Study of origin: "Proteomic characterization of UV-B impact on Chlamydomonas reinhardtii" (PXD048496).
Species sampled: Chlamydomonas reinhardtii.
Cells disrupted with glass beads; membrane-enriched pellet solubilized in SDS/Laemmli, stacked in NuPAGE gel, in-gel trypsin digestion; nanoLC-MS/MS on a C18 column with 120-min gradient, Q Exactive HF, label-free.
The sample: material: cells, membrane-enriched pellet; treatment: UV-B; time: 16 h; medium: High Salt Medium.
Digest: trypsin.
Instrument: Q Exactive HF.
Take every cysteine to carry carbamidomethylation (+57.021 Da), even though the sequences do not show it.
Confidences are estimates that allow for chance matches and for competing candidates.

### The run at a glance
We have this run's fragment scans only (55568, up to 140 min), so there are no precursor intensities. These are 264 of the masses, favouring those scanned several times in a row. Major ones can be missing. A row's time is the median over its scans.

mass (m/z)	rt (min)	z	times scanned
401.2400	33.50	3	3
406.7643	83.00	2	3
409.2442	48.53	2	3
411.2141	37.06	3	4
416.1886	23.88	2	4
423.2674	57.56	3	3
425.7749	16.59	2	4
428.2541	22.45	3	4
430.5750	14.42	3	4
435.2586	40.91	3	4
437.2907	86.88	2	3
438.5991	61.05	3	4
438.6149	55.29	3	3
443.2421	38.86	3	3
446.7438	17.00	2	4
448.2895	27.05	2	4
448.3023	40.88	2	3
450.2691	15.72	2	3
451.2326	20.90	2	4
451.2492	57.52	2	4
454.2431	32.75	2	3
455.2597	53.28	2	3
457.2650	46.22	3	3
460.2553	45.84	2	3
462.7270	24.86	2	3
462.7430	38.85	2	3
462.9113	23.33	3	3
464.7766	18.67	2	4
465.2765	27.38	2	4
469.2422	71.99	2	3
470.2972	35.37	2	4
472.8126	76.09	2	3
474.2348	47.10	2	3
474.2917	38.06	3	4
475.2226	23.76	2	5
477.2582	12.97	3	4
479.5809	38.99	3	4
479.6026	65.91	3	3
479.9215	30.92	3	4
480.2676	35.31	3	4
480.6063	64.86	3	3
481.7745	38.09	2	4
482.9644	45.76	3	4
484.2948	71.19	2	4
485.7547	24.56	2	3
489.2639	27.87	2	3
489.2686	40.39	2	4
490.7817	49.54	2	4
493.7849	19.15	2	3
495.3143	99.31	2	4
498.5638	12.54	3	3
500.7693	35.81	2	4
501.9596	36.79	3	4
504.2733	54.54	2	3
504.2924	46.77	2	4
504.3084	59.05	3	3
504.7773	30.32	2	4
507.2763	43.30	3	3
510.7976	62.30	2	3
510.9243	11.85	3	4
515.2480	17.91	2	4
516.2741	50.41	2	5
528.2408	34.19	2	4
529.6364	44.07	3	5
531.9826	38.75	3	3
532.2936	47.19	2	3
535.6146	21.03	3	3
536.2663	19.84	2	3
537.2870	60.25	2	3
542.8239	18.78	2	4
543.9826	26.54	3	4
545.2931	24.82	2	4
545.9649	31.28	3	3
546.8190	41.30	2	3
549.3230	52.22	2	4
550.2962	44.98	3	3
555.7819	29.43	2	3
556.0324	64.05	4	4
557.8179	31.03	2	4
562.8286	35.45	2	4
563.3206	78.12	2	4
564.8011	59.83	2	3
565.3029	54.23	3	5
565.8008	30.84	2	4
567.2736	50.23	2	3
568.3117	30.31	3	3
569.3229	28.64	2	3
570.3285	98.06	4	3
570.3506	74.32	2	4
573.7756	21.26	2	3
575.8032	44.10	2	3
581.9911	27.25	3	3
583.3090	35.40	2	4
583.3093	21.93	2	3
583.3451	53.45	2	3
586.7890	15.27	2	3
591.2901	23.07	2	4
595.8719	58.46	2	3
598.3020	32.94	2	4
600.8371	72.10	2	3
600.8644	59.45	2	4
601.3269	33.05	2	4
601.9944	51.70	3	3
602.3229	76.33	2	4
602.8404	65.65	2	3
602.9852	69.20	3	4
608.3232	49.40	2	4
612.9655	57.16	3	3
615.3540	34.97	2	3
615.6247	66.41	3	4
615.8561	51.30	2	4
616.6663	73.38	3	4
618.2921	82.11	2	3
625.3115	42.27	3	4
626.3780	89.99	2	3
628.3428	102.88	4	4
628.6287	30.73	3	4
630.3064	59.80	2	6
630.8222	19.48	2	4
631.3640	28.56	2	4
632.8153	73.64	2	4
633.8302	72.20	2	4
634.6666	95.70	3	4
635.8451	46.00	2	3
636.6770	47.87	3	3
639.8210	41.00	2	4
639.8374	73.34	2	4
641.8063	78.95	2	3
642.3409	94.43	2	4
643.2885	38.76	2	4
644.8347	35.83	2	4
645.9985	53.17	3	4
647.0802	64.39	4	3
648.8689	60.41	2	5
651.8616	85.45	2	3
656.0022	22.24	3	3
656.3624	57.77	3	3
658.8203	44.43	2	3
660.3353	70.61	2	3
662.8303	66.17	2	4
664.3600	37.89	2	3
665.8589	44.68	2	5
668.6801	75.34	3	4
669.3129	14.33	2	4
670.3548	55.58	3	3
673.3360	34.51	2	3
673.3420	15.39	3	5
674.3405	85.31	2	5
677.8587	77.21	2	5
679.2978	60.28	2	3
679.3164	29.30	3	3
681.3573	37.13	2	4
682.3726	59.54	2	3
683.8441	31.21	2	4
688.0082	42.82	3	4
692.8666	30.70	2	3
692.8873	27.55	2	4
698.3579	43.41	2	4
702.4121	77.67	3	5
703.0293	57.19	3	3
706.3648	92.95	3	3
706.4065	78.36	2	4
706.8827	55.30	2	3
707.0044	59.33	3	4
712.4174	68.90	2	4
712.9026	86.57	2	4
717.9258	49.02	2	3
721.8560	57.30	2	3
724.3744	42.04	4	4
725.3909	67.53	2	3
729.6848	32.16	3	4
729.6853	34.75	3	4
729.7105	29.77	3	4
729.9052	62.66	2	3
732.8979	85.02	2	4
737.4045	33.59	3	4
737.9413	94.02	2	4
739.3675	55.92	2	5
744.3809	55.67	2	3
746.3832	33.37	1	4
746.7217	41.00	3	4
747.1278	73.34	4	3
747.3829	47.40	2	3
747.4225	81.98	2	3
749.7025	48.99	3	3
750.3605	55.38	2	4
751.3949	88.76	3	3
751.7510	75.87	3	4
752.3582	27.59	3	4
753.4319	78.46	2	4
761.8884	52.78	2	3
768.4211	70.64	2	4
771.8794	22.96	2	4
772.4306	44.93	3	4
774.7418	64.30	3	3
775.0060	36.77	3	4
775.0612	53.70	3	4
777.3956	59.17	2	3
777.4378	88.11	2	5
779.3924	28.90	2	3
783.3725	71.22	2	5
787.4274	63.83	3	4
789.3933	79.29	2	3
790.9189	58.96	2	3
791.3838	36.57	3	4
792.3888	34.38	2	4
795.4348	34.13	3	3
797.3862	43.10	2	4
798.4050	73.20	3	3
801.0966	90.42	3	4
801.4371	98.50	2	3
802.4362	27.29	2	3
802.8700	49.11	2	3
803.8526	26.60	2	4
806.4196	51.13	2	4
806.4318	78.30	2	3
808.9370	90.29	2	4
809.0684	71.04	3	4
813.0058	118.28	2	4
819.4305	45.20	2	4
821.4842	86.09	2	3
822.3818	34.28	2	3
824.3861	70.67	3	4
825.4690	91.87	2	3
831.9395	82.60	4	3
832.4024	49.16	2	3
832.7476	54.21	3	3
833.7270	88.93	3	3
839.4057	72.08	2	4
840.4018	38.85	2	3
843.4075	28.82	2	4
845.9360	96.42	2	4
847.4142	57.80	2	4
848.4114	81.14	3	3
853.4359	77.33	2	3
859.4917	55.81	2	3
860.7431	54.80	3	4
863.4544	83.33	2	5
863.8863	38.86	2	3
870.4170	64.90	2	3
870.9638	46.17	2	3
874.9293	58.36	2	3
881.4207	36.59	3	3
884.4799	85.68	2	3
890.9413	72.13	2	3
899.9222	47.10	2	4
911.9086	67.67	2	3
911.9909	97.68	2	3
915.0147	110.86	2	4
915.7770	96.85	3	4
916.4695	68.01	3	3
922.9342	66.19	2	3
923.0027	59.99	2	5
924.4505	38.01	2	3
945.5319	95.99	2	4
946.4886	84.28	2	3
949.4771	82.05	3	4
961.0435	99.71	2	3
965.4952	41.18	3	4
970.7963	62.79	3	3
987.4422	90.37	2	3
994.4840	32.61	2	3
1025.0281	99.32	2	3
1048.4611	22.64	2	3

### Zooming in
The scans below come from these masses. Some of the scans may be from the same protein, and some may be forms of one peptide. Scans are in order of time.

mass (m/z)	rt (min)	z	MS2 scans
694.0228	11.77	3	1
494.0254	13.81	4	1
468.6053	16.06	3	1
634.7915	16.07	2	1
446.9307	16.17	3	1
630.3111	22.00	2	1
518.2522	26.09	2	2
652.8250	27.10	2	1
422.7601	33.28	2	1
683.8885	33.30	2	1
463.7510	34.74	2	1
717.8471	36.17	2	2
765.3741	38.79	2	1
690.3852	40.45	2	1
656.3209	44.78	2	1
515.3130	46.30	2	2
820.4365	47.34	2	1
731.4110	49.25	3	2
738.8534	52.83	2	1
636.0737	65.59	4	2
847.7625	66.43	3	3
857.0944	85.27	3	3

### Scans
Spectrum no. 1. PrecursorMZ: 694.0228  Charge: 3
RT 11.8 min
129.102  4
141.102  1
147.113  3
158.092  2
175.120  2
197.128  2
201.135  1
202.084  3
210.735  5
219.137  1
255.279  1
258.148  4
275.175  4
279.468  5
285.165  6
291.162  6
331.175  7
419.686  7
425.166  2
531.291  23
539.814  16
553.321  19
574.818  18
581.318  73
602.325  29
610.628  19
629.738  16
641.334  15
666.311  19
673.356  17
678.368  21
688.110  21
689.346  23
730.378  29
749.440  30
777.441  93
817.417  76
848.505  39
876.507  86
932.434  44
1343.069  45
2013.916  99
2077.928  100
Explained peaks:
y1-H2O 129.102
y1 147.113
internal-PV 197.128
internal-SN 202.084
y2-NH3 258.148
y2 275.175
b2 285.165
b5 2+ 291.162
b6-NH3 2+ 331.175
y5 531.291
a5 553.321
b11 2+ 574.818
b5 581.318
y6 602.325
y7 673.356
b6 678.368
y8 730.378
a7 749.440
b7 777.441
y9 817.417
a8 848.505
b8 876.507
y10 932.434
Match: RQPQAPVVSNADSGAAGQAQK, 99%

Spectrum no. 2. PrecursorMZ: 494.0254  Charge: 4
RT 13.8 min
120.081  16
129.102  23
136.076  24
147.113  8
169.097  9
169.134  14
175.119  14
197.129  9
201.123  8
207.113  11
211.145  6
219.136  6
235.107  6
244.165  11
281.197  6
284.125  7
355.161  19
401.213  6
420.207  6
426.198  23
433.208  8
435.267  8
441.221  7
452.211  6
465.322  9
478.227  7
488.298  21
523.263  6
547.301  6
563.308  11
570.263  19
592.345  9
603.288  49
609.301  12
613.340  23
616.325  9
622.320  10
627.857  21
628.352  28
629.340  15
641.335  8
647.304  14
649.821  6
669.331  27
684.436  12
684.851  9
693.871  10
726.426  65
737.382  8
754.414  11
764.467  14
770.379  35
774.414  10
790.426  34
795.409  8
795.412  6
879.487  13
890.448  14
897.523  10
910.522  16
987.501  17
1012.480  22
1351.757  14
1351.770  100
Explained peaks:
y1-H2O 129.102
y1 147.113
b2 169.097
internal-PAD 284.125
b4 355.161
y4 420.207
b5 426.198
internal-PADAP 452.211
y11 2+ 592.345
b7 622.320
y12 2+ 627.857
y13 1351.770
Match: APADAPVPALTRPKPASADK, 90%
Probably mixed in: YAFSGGGATVEEHR (3+, m/z 494.23): y1 175.119, b2 235.107, y3 441.221, y4 570.263, y5 669.331, y6 770.379, y10 1012.480

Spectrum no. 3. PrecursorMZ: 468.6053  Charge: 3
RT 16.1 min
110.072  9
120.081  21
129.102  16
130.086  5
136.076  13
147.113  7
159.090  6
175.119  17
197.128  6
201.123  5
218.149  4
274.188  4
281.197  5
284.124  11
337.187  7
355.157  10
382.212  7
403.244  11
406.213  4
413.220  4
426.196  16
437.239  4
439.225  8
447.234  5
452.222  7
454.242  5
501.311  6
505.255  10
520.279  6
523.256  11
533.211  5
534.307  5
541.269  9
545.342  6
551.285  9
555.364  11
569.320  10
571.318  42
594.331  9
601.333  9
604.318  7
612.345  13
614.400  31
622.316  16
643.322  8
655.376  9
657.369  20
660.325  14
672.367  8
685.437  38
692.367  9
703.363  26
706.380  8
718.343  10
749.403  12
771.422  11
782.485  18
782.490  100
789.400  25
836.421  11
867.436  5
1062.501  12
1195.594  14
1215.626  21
Against scan 2, the neutral mass is about 569.28 Da lighter. Recurring here: that scan's b4, b5, b7 and y1. Moved by the same mass: scan 2's y13 to 782.490 (y7 here).
Explained peaks:
y1-H2O 129.102
y1-NH3 130.086
y1 147.113
internal-PAD 284.124
b4 355.157
b5 426.196
y4 501.311
b6 523.256
internal-PADAPV 551.285
b7-H2O 604.318
y5 614.400
b7 622.316
y6 685.437
y7 782.490
Match: APADAPVPALTRPK, 99%

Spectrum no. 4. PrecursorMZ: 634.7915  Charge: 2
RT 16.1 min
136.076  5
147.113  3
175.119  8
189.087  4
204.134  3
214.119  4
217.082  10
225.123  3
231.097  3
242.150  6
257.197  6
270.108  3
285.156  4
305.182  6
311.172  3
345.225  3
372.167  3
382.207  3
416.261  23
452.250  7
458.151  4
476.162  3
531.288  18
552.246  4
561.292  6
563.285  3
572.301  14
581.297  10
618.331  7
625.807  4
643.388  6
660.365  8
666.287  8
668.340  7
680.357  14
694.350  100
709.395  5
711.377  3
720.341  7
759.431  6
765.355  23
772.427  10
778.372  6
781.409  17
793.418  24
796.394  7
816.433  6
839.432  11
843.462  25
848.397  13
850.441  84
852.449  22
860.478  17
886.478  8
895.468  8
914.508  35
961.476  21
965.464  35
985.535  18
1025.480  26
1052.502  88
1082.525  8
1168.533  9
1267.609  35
Explained peaks:
immonium Y 136.076
y1 175.119
a2 189.087
b2 217.082
internal-AVA 242.150
y3 345.225
y4 416.261
b5-H2O 458.151
b5 476.162
y5 531.288
y6 694.350
y7 793.418
y8 850.441
y9 965.464
y10 1052.502
Match: TDSDGVYDAVAR, 99%
Probably mixed in: GETEATVEFTGK (2+, m/z 634.80): y1 147.113, y2 204.134, y3 305.182, y4 452.250, y5 581.297, y6 680.357, y7 781.409, y8 852.449

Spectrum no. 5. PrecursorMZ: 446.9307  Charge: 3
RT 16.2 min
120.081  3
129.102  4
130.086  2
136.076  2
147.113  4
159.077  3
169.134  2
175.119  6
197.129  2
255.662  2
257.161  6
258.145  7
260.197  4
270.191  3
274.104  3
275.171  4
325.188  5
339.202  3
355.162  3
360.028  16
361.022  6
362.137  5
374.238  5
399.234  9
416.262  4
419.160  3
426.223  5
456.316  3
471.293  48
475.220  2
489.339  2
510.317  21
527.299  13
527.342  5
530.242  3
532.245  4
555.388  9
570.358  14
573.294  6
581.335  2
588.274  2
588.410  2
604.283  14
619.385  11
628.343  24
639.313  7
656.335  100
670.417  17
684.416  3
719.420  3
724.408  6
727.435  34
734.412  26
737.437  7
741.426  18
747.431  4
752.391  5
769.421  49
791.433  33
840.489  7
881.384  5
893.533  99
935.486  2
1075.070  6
Explained peaks:
y1-H2O 129.102
y1-NH3 130.086
y1 147.113
y2-H2O 257.161
y2-NH3 258.145
b2 270.191
y2 275.171
internal-PVQ 325.188
y3 374.238
b3 399.234
y4 471.293
b4 527.299
y5 570.358
a5 628.343
b5-NH3 639.313
b5 656.335
a6 741.426
b6-NH3 752.391
b6 769.421
Match: RLEQELVPVQK, 99%
Probably mixed in: TGDVM(+15.99)ILK (2+, m/z 446.74): b2 159.077, y2 260.197, b3 274.104, y5 619.385, y6 734.412, y7 791.433

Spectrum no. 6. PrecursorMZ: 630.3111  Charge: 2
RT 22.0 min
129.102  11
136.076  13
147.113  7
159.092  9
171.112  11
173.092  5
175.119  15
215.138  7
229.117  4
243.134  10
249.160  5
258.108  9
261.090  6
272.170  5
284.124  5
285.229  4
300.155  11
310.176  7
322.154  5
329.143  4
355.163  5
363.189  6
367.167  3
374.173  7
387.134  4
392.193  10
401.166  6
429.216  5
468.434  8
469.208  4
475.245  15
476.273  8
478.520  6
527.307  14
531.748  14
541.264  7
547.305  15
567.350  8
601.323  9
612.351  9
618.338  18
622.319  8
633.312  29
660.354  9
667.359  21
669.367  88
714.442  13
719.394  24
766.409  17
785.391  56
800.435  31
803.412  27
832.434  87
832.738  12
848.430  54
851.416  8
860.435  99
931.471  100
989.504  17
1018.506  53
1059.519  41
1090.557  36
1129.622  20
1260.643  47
Explained peaks:
immonium W 159.092
a2 173.092
y1 175.119
b3 258.108
b4 329.143
y4 475.245
y6 633.312
b10 785.391
y8 803.412
y9 860.435
y10 931.471
y12 1059.519
Match: AEGAAGGLSAGWGR, 99%

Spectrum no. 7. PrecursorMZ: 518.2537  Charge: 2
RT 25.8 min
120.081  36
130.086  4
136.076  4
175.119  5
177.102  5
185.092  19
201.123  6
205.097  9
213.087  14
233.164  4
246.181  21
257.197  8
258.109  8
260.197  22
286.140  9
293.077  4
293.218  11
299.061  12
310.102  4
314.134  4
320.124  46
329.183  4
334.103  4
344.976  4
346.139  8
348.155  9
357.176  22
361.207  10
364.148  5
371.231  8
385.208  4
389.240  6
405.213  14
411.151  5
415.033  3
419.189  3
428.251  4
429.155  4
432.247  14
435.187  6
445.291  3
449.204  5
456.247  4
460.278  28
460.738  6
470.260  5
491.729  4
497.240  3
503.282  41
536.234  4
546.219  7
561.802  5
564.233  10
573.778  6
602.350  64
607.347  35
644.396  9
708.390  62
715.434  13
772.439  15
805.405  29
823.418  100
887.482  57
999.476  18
Explained peaks:
immonium F 120.081
y1-NH3 130.086
a2 185.092
b2 213.087
y2 260.197
b3-H2O 310.102
internal-PDT 314.134
internal-DTF-H2O 346.139
internal-FAE 348.155
internal-DTF 364.148
y3-H2O 371.231
y3 389.240
b4-H2O 411.151
b4 429.155
internal-DTFA 435.187
internal-TFAE 449.204
y4 460.278
y8 2+ 460.738
y5 607.347
y6 708.390
y7-H2O 805.405
y7 823.418
Match: DPDTFAELK, 99%

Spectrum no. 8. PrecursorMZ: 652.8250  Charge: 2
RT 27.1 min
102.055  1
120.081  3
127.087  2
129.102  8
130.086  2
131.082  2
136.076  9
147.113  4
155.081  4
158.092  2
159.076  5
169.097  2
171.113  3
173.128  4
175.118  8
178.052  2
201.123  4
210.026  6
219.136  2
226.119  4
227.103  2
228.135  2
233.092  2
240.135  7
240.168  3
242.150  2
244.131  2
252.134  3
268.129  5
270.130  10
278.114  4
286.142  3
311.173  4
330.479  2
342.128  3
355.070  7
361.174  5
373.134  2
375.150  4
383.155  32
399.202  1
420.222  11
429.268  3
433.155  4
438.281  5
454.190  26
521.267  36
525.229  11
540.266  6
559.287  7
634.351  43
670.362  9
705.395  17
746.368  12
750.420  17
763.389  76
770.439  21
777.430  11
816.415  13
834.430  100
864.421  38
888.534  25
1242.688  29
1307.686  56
Explained peaks:
immonium E 102.055
internal-TG-CO 131.082
a2 158.092
internal-TG 159.076
y1 175.118
b3-NH3 268.129
b4-NH3 383.155
y4 420.222
b5-NH3 454.190
y5 521.267
b6-NH3 525.229
y6 634.351
y7-NH3 746.368
y7 763.389
y8-H2O 816.415
y8 834.430
Match: QGVDAAELTSTGR, 99%

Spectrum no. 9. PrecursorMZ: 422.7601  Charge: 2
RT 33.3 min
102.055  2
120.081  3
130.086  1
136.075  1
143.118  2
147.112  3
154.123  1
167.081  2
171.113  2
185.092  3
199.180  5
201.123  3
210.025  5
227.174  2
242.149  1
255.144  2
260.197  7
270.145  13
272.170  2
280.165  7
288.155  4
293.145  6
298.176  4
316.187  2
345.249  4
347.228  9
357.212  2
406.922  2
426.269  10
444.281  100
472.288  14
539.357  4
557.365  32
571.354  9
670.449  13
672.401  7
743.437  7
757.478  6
Explained peaks:
y1-NH3 130.086
y1 147.112
internal-PS-H2O 167.081
internal-PS 185.092
internal-LI-CO 199.180
internal-SL 201.123
internal-LI 227.174
y2 260.197
b3-H2O 270.145
internal-IPS-H2O 280.165
b3 288.155
internal-IPS 298.176
y3 347.228
y4-H2O 426.269
y4 444.281
y5-H2O 539.357
y5 557.365
y6 670.449
y7 757.478
Match: SSLIPSLK, 99%

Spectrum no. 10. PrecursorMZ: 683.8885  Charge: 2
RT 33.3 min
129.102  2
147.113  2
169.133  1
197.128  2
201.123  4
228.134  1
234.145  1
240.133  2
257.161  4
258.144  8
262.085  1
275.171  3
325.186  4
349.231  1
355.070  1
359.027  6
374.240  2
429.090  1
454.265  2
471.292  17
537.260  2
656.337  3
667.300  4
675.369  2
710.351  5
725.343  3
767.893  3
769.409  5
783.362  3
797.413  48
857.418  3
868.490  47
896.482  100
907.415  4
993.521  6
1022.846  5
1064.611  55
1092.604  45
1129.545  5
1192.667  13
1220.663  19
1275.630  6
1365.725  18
Explained peaks:
y1-H2O 129.102
y1 147.113
internal-VP-CO 169.133
internal-VP 197.128
internal-VQ 228.134
y2-H2O 257.161
y2-NH3 258.144
y2 275.171
internal-PVQ 325.186
y3 374.240
y4-NH3 454.265
y4 471.292
b5-NH3 667.300
prec-NH3 2+ 675.369
b6 797.413
a7 868.490
b7 896.482
a9 1064.611
b9 1092.604
a10 1192.667
b10 1220.663
Match: (+27.99)-RLEQELVPVQK, 45%

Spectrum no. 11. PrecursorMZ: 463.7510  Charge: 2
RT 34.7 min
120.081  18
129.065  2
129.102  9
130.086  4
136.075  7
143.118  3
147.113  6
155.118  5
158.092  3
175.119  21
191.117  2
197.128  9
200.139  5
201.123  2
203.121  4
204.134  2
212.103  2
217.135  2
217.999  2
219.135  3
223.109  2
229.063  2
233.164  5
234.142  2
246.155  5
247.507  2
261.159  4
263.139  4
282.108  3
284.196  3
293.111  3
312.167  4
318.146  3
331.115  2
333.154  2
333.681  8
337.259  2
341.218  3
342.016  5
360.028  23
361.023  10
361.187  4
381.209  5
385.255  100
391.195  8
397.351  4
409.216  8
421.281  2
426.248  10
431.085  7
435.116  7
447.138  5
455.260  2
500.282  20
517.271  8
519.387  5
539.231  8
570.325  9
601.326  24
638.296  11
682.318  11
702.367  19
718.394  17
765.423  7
Explained peaks:
y1-NH3 158.092
y1 175.119
a2 197.128
y3 385.255
b4-H2O 409.216
y4 500.282
y5 601.326
y6 702.367
Match: (-17.03)-QLTTDPLR, 99%

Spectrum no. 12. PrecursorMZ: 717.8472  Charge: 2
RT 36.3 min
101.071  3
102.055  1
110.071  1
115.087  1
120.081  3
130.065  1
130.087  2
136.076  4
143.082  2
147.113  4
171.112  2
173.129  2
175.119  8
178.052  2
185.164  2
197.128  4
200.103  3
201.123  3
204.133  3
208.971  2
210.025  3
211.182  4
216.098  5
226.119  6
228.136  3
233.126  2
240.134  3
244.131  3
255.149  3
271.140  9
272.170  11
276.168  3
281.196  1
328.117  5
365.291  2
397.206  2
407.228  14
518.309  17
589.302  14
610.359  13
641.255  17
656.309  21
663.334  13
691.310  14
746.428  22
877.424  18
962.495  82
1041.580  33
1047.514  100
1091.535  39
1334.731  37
Explained peaks:
a2 101.071
immonium E 102.055
immonium F 120.081
y1 175.119
b3 216.098
y2-NH3 255.149
y2 272.170
y4 518.309
y6 746.428
y8 962.495
y9 1091.535
Match: GASQESELDFVPR, 99%

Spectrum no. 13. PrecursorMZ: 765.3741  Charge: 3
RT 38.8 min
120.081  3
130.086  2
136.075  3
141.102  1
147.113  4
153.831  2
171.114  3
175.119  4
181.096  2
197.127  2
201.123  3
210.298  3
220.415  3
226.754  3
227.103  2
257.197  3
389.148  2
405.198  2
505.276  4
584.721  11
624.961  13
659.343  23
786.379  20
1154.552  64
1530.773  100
Explained peaks: nothing assigned
Match: no peptide assigned

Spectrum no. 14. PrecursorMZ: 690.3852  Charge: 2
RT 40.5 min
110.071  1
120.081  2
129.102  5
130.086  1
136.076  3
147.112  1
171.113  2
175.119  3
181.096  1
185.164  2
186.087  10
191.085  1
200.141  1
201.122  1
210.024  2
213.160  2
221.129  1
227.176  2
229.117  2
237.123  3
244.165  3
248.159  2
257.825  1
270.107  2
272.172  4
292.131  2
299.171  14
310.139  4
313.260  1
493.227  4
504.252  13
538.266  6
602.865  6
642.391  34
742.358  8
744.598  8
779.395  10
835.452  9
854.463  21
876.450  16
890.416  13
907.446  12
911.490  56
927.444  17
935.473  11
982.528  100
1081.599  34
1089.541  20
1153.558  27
Explained peaks:
internal-VA 171.113
y1 175.119
internal-LV-CO 185.164
b2 186.087
internal-SL 201.122
internal-LV 213.160
internal-LL 227.176
internal-GPD 270.107
y2 272.172
b3 299.171
y6 642.391
y8 854.463
y9 911.490
y10 982.528
y11 1081.599
Match: GQLVAGPDGSLLPR, 99%

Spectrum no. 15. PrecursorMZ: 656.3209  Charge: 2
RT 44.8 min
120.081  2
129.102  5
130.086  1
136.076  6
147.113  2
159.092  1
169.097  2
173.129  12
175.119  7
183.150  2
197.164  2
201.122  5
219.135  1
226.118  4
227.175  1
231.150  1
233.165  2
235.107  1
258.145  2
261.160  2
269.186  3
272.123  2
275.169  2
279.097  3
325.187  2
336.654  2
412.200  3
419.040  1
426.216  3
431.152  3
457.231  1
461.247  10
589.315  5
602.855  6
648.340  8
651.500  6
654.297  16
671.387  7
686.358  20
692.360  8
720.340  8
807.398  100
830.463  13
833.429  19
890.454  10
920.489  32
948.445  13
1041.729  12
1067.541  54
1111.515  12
Explained peaks:
immonium F 120.081
y1-H2O 129.102
y1-NH3 130.086
immonium Y 136.076
y1 147.113
immonium W 159.092
a2 173.129
b2 201.122
y2-NH3 258.145
y2 275.169
y3 461.247
y4 589.315
y5 686.358
y6 833.429
y7 948.445
y8 1111.515
Match: TVYDFPQWQK, 99%

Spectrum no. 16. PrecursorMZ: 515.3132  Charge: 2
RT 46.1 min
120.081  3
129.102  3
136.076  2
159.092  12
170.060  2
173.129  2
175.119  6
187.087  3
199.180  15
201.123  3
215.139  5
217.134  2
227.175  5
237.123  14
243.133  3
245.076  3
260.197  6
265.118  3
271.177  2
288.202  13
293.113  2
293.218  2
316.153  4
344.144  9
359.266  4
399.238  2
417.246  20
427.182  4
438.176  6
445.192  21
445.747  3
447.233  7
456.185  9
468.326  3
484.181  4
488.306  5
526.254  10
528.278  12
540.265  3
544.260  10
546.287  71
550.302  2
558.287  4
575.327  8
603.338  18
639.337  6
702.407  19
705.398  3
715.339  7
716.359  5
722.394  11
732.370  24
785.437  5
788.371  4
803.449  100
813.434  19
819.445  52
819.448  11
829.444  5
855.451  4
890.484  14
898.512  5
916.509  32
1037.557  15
Explained peaks:
y1-H2O 129.102
a2 199.180
b2 227.175
y2 260.197
internal-VDE 344.144
y3 359.266
internal-TVDE 445.192
y4 488.306
y5 603.338
y6 702.407
y7-H2O 785.437
y7 803.449
y8-H2O 898.512
Match: ILTVDEVLK, 99%
Probably mixed in: TYEIFAPFKGTGGR (3+, m/z 515.27): y1 175.119, b2 265.118, y5 447.233, y6 575.327, y7 722.394, y8 819.448, y9 890.484, y10 1037.557

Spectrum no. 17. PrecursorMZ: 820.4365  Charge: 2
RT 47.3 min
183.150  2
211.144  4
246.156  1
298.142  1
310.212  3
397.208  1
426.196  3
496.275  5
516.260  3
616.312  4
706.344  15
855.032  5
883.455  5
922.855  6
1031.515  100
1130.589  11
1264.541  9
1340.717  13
Explained peaks:
internal-IP-CO 183.150
internal-IP 211.144
internal-PIV 310.212
b4 397.208
y11 2+ 516.260
y8 706.344
y11 1031.515
y12 1130.589
y14 1340.717
Match: ADIPIVPLDGSGGSSVR, 90%

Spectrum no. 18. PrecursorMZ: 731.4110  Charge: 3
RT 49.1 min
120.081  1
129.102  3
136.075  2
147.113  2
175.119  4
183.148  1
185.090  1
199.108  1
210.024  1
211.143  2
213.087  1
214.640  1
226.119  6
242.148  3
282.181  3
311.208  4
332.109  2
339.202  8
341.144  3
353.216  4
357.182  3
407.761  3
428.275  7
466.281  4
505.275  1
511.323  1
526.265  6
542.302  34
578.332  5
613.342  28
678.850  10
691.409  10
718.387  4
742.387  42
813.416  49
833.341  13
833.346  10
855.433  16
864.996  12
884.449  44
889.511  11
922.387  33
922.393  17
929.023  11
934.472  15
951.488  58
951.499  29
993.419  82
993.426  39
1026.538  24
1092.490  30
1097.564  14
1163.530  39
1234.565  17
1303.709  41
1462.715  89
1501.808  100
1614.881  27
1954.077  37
Explained peaks:
y1 175.119
y3 2+ 214.640
internal-PGA 226.119
internal-GAL 242.148
internal-PIA 282.181
internal-PGAL 339.202
internal-PIAA 353.216
y3 428.275
y4-NH3 526.265
b6 578.332
b7 691.409
b9 889.511
y8-NH3 934.472
y8 951.499
y12 1303.709
y14 1501.808
y15 1614.881
Match: (-17.03)-QKPGALLPTPIAAPPVDDRPR, 90%

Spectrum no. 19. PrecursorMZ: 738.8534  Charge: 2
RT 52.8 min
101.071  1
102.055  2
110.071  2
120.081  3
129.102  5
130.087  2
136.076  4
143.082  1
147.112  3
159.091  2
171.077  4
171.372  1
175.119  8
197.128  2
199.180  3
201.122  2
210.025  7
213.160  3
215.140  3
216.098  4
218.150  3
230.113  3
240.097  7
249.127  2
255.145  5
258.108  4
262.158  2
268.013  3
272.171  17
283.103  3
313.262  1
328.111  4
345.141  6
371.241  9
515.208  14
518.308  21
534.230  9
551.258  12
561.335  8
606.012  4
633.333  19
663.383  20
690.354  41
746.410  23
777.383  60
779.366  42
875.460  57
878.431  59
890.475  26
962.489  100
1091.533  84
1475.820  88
Against scan 12, the neutral mass is about 42.01 Da heavier. Recurring here: that scan's y1, y2, y4, y8 and y9. Moved by the same mass: that scan's b3 to 258.108.
Explained peaks:
immonium Q 101.071
immonium E 102.055
immonium F 120.081
a2 143.082
b2 171.077
y1 175.119
internal-VP 197.128
internal-SQ 216.098
a3 230.113
b3-H2O 240.097
y2-NH3 255.145
b3 258.108
y2 272.171
internal-SQE 345.141
y3 371.241
b5 515.208
y4 518.308
y5 633.333
y7 875.460
y8 962.489
y9 1091.533
Match: (+42.01)-GASQESELDFVPR, 99%

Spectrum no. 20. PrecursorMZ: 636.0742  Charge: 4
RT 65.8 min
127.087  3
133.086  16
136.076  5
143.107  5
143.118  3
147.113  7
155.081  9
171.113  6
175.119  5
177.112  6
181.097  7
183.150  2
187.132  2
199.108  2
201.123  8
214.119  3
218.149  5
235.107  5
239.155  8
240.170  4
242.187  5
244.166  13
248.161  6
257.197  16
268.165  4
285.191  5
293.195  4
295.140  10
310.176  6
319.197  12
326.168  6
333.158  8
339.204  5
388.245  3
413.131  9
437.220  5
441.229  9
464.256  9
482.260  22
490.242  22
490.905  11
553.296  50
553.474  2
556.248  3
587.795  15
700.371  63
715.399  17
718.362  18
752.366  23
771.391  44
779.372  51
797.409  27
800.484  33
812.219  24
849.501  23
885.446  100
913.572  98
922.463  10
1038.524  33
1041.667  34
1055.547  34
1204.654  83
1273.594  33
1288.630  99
Explained peaks:
a2 127.087
immonium Y 136.076
internal-AV-CO 143.118
y1 147.113
b2 155.081
internal-AV 171.113
internal-PT-H2O 181.097
internal-PT 199.108
internal-VN 214.119
internal-AY 235.107
a3 240.170
y2 248.161
b3 268.165
y3 319.197
internal-NAF 333.158
internal-PIQ 339.204
y4 482.260
y5 553.296
b11 2+ 587.795
y6 700.371
y8 885.446
y10-NH3 1038.524
y10 1055.547
b12 1288.630
Match: GPIQNLDDHLANPTAVNAFAYATK, 99%

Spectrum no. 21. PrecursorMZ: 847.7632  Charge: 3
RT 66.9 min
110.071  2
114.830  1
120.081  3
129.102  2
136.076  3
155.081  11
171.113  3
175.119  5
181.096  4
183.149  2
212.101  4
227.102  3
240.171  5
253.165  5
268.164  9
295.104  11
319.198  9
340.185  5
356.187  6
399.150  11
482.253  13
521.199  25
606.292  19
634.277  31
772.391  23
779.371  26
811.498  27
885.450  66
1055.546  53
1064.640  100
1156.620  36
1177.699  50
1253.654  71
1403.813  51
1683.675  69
The same neutral mass as scan 20, in a different charge state. The peaks in common include that scan's b2, b3, y3, y4, y8 and y10.
Explained peaks:
immonium H 110.071
immonium F 120.081
y1-H2O 129.102
immonium Y 136.076
b2 155.081
internal-AV 171.113
internal-NP 212.101
a3 240.171
b3 268.164
y3 319.198
y4 482.253
b15 2+ 779.371
y8 885.450
y10 1055.546
y11 1156.620
y12 1253.654
Match: GPIQNLDDHLANPTAVNAFAYATK, 90%

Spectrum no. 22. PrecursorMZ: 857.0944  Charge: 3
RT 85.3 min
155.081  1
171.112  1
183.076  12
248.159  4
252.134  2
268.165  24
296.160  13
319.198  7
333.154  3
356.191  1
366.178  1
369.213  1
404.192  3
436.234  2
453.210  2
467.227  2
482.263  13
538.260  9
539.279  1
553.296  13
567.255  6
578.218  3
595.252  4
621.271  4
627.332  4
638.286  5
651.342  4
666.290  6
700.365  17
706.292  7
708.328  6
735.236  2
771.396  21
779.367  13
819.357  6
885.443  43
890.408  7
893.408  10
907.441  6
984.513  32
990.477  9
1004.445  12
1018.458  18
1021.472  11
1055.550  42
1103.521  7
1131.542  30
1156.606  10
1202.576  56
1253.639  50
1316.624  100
Relative to scan 21, the neutral mass is about 27.99 Da heavier. The peaks in common include that scan's y3, y4, y8, y10, y11 and y12. Moved by the same mass: scan 21's b2 to 183.076, b3 to 296.160.
Explained peaks:
a2 155.081
internal-AV 171.112
b2 183.076
y2 248.159
a3 268.165
b3 296.160
y3 319.198
internal-NAF 333.154
internal-IQN 356.191
internal-DHL 366.178
internal-PTAV 369.213
internal-NAFA 404.192
internal-AFAY 453.210
y4 482.263
b5 538.260
y5 553.296
y12 2+ 627.332
b6 651.342
y6 700.365
y7 771.396
y8 885.443
y9 984.513
b9 1018.458
y10 1055.550
b10 1131.542
y11 1156.606
b11 1202.576
y12 1253.639
b12 1316.624
Match: (+27.99)-GPIQNLDDHLANPTAVNAFAYATK, 80%

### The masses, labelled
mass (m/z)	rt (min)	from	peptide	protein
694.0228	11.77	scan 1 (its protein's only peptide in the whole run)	RQPQAPVVSNADSGAAGQAQK	Sugar phosphate transporter domain-containing protein (A0A2K3DRD9) (rests on one peptide)
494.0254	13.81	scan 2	APADAPVPALTRPKPASADK	S1 motif domain-containing protein (A8J2S3)
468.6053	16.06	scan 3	APADAPVPALTRPK	S1 motif domain-containing protein (A8J2S3)
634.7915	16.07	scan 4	TDSDGVYDAVAR	S1 motif domain-containing protein (A8J2S3)
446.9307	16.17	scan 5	RLEQELVPVQK	Maintenance of Photosystem II under High light 2 C-terminal domain-containing protein (A8HY43)
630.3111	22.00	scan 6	AEGAAGGLSAGWGR	Uncharacterized protein (A8J6H7)
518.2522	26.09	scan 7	DPDTFAELK	cabII-2
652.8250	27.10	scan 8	QGVDAAELTSTGR	Uncharacterized protein (A8J6H7)
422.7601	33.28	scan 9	SSLIPSLK	Uncharacterized protein (A8J6H7)
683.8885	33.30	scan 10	(+27.99)-RLEQELVPVQK (only a guess)	Maintenance of Photosystem II under High light 2 C-terminal domain-containing protein (A8HY43), if the peptide is right
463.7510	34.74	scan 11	(-17.03)-QLTTDPLR	S1 motif domain-containing protein (A8J2S3)
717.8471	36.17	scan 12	GASQESELDFVPR	Uncharacterized protein (A8J6H7)
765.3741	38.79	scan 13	not assigned	-
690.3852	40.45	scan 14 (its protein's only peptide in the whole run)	GQLVAGPDGSLLPR	FOX1 (rests on one peptide)
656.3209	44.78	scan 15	TVYDFPQWQK	Uncharacterized protein (A0A2K3CTP3)
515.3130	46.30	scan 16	ILTVDEVLK	S1 motif domain-containing protein (A8J2S3)
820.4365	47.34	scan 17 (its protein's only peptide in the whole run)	ADIPIVPLDGSGGSSVR	Pirin-like protein (A0A2K3CVS7) (rests on one peptide)
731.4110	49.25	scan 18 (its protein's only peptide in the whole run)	(-17.03)-QKPGALLPTPIAAPPVDDRPR	Uncharacterized protein (A8J8G5) (rests on one peptide)
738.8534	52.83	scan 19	(+42.01)-GASQESELDFVPR	Uncharacterized protein (A8J6H7)
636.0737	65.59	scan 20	GPIQNLDDHLANPTAVNAFAYATK	cabII-2
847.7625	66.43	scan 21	GPIQNLDDHLANPTAVNAFAYATK	cabII-2
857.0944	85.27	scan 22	(+27.99)-GPIQNLDDHLANPTAVNAFAYATK (uncertain)	cabII-2, if the peptide is right

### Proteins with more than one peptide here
- Scans 2, 3, 4, 11 and 16: 5 peptides of S1 motif domain-containing protein (CHLRE_03g148950v5, A8J2S3). These scans cover residues 42-61, 215-223, 248-255 and 315-326 of its 360 residues.
- Scans 6, 8, 9, 12 and 19: 4 peptides of Uncharacterized protein (CHLRE_17g722750v5, A8J6H7). These scans cover residues 2-14, 49-61, 104-111 and 336-349 of its 363 residues.
- Scans 7, 20 and 21: 2 peptides of Chlorophyll a-b binding protein, chloroplastic (cabII-2, Q9AXF6). These scans cover residues 186-194 and 221-244 of its 249 residues. Scan 22 may belong here too.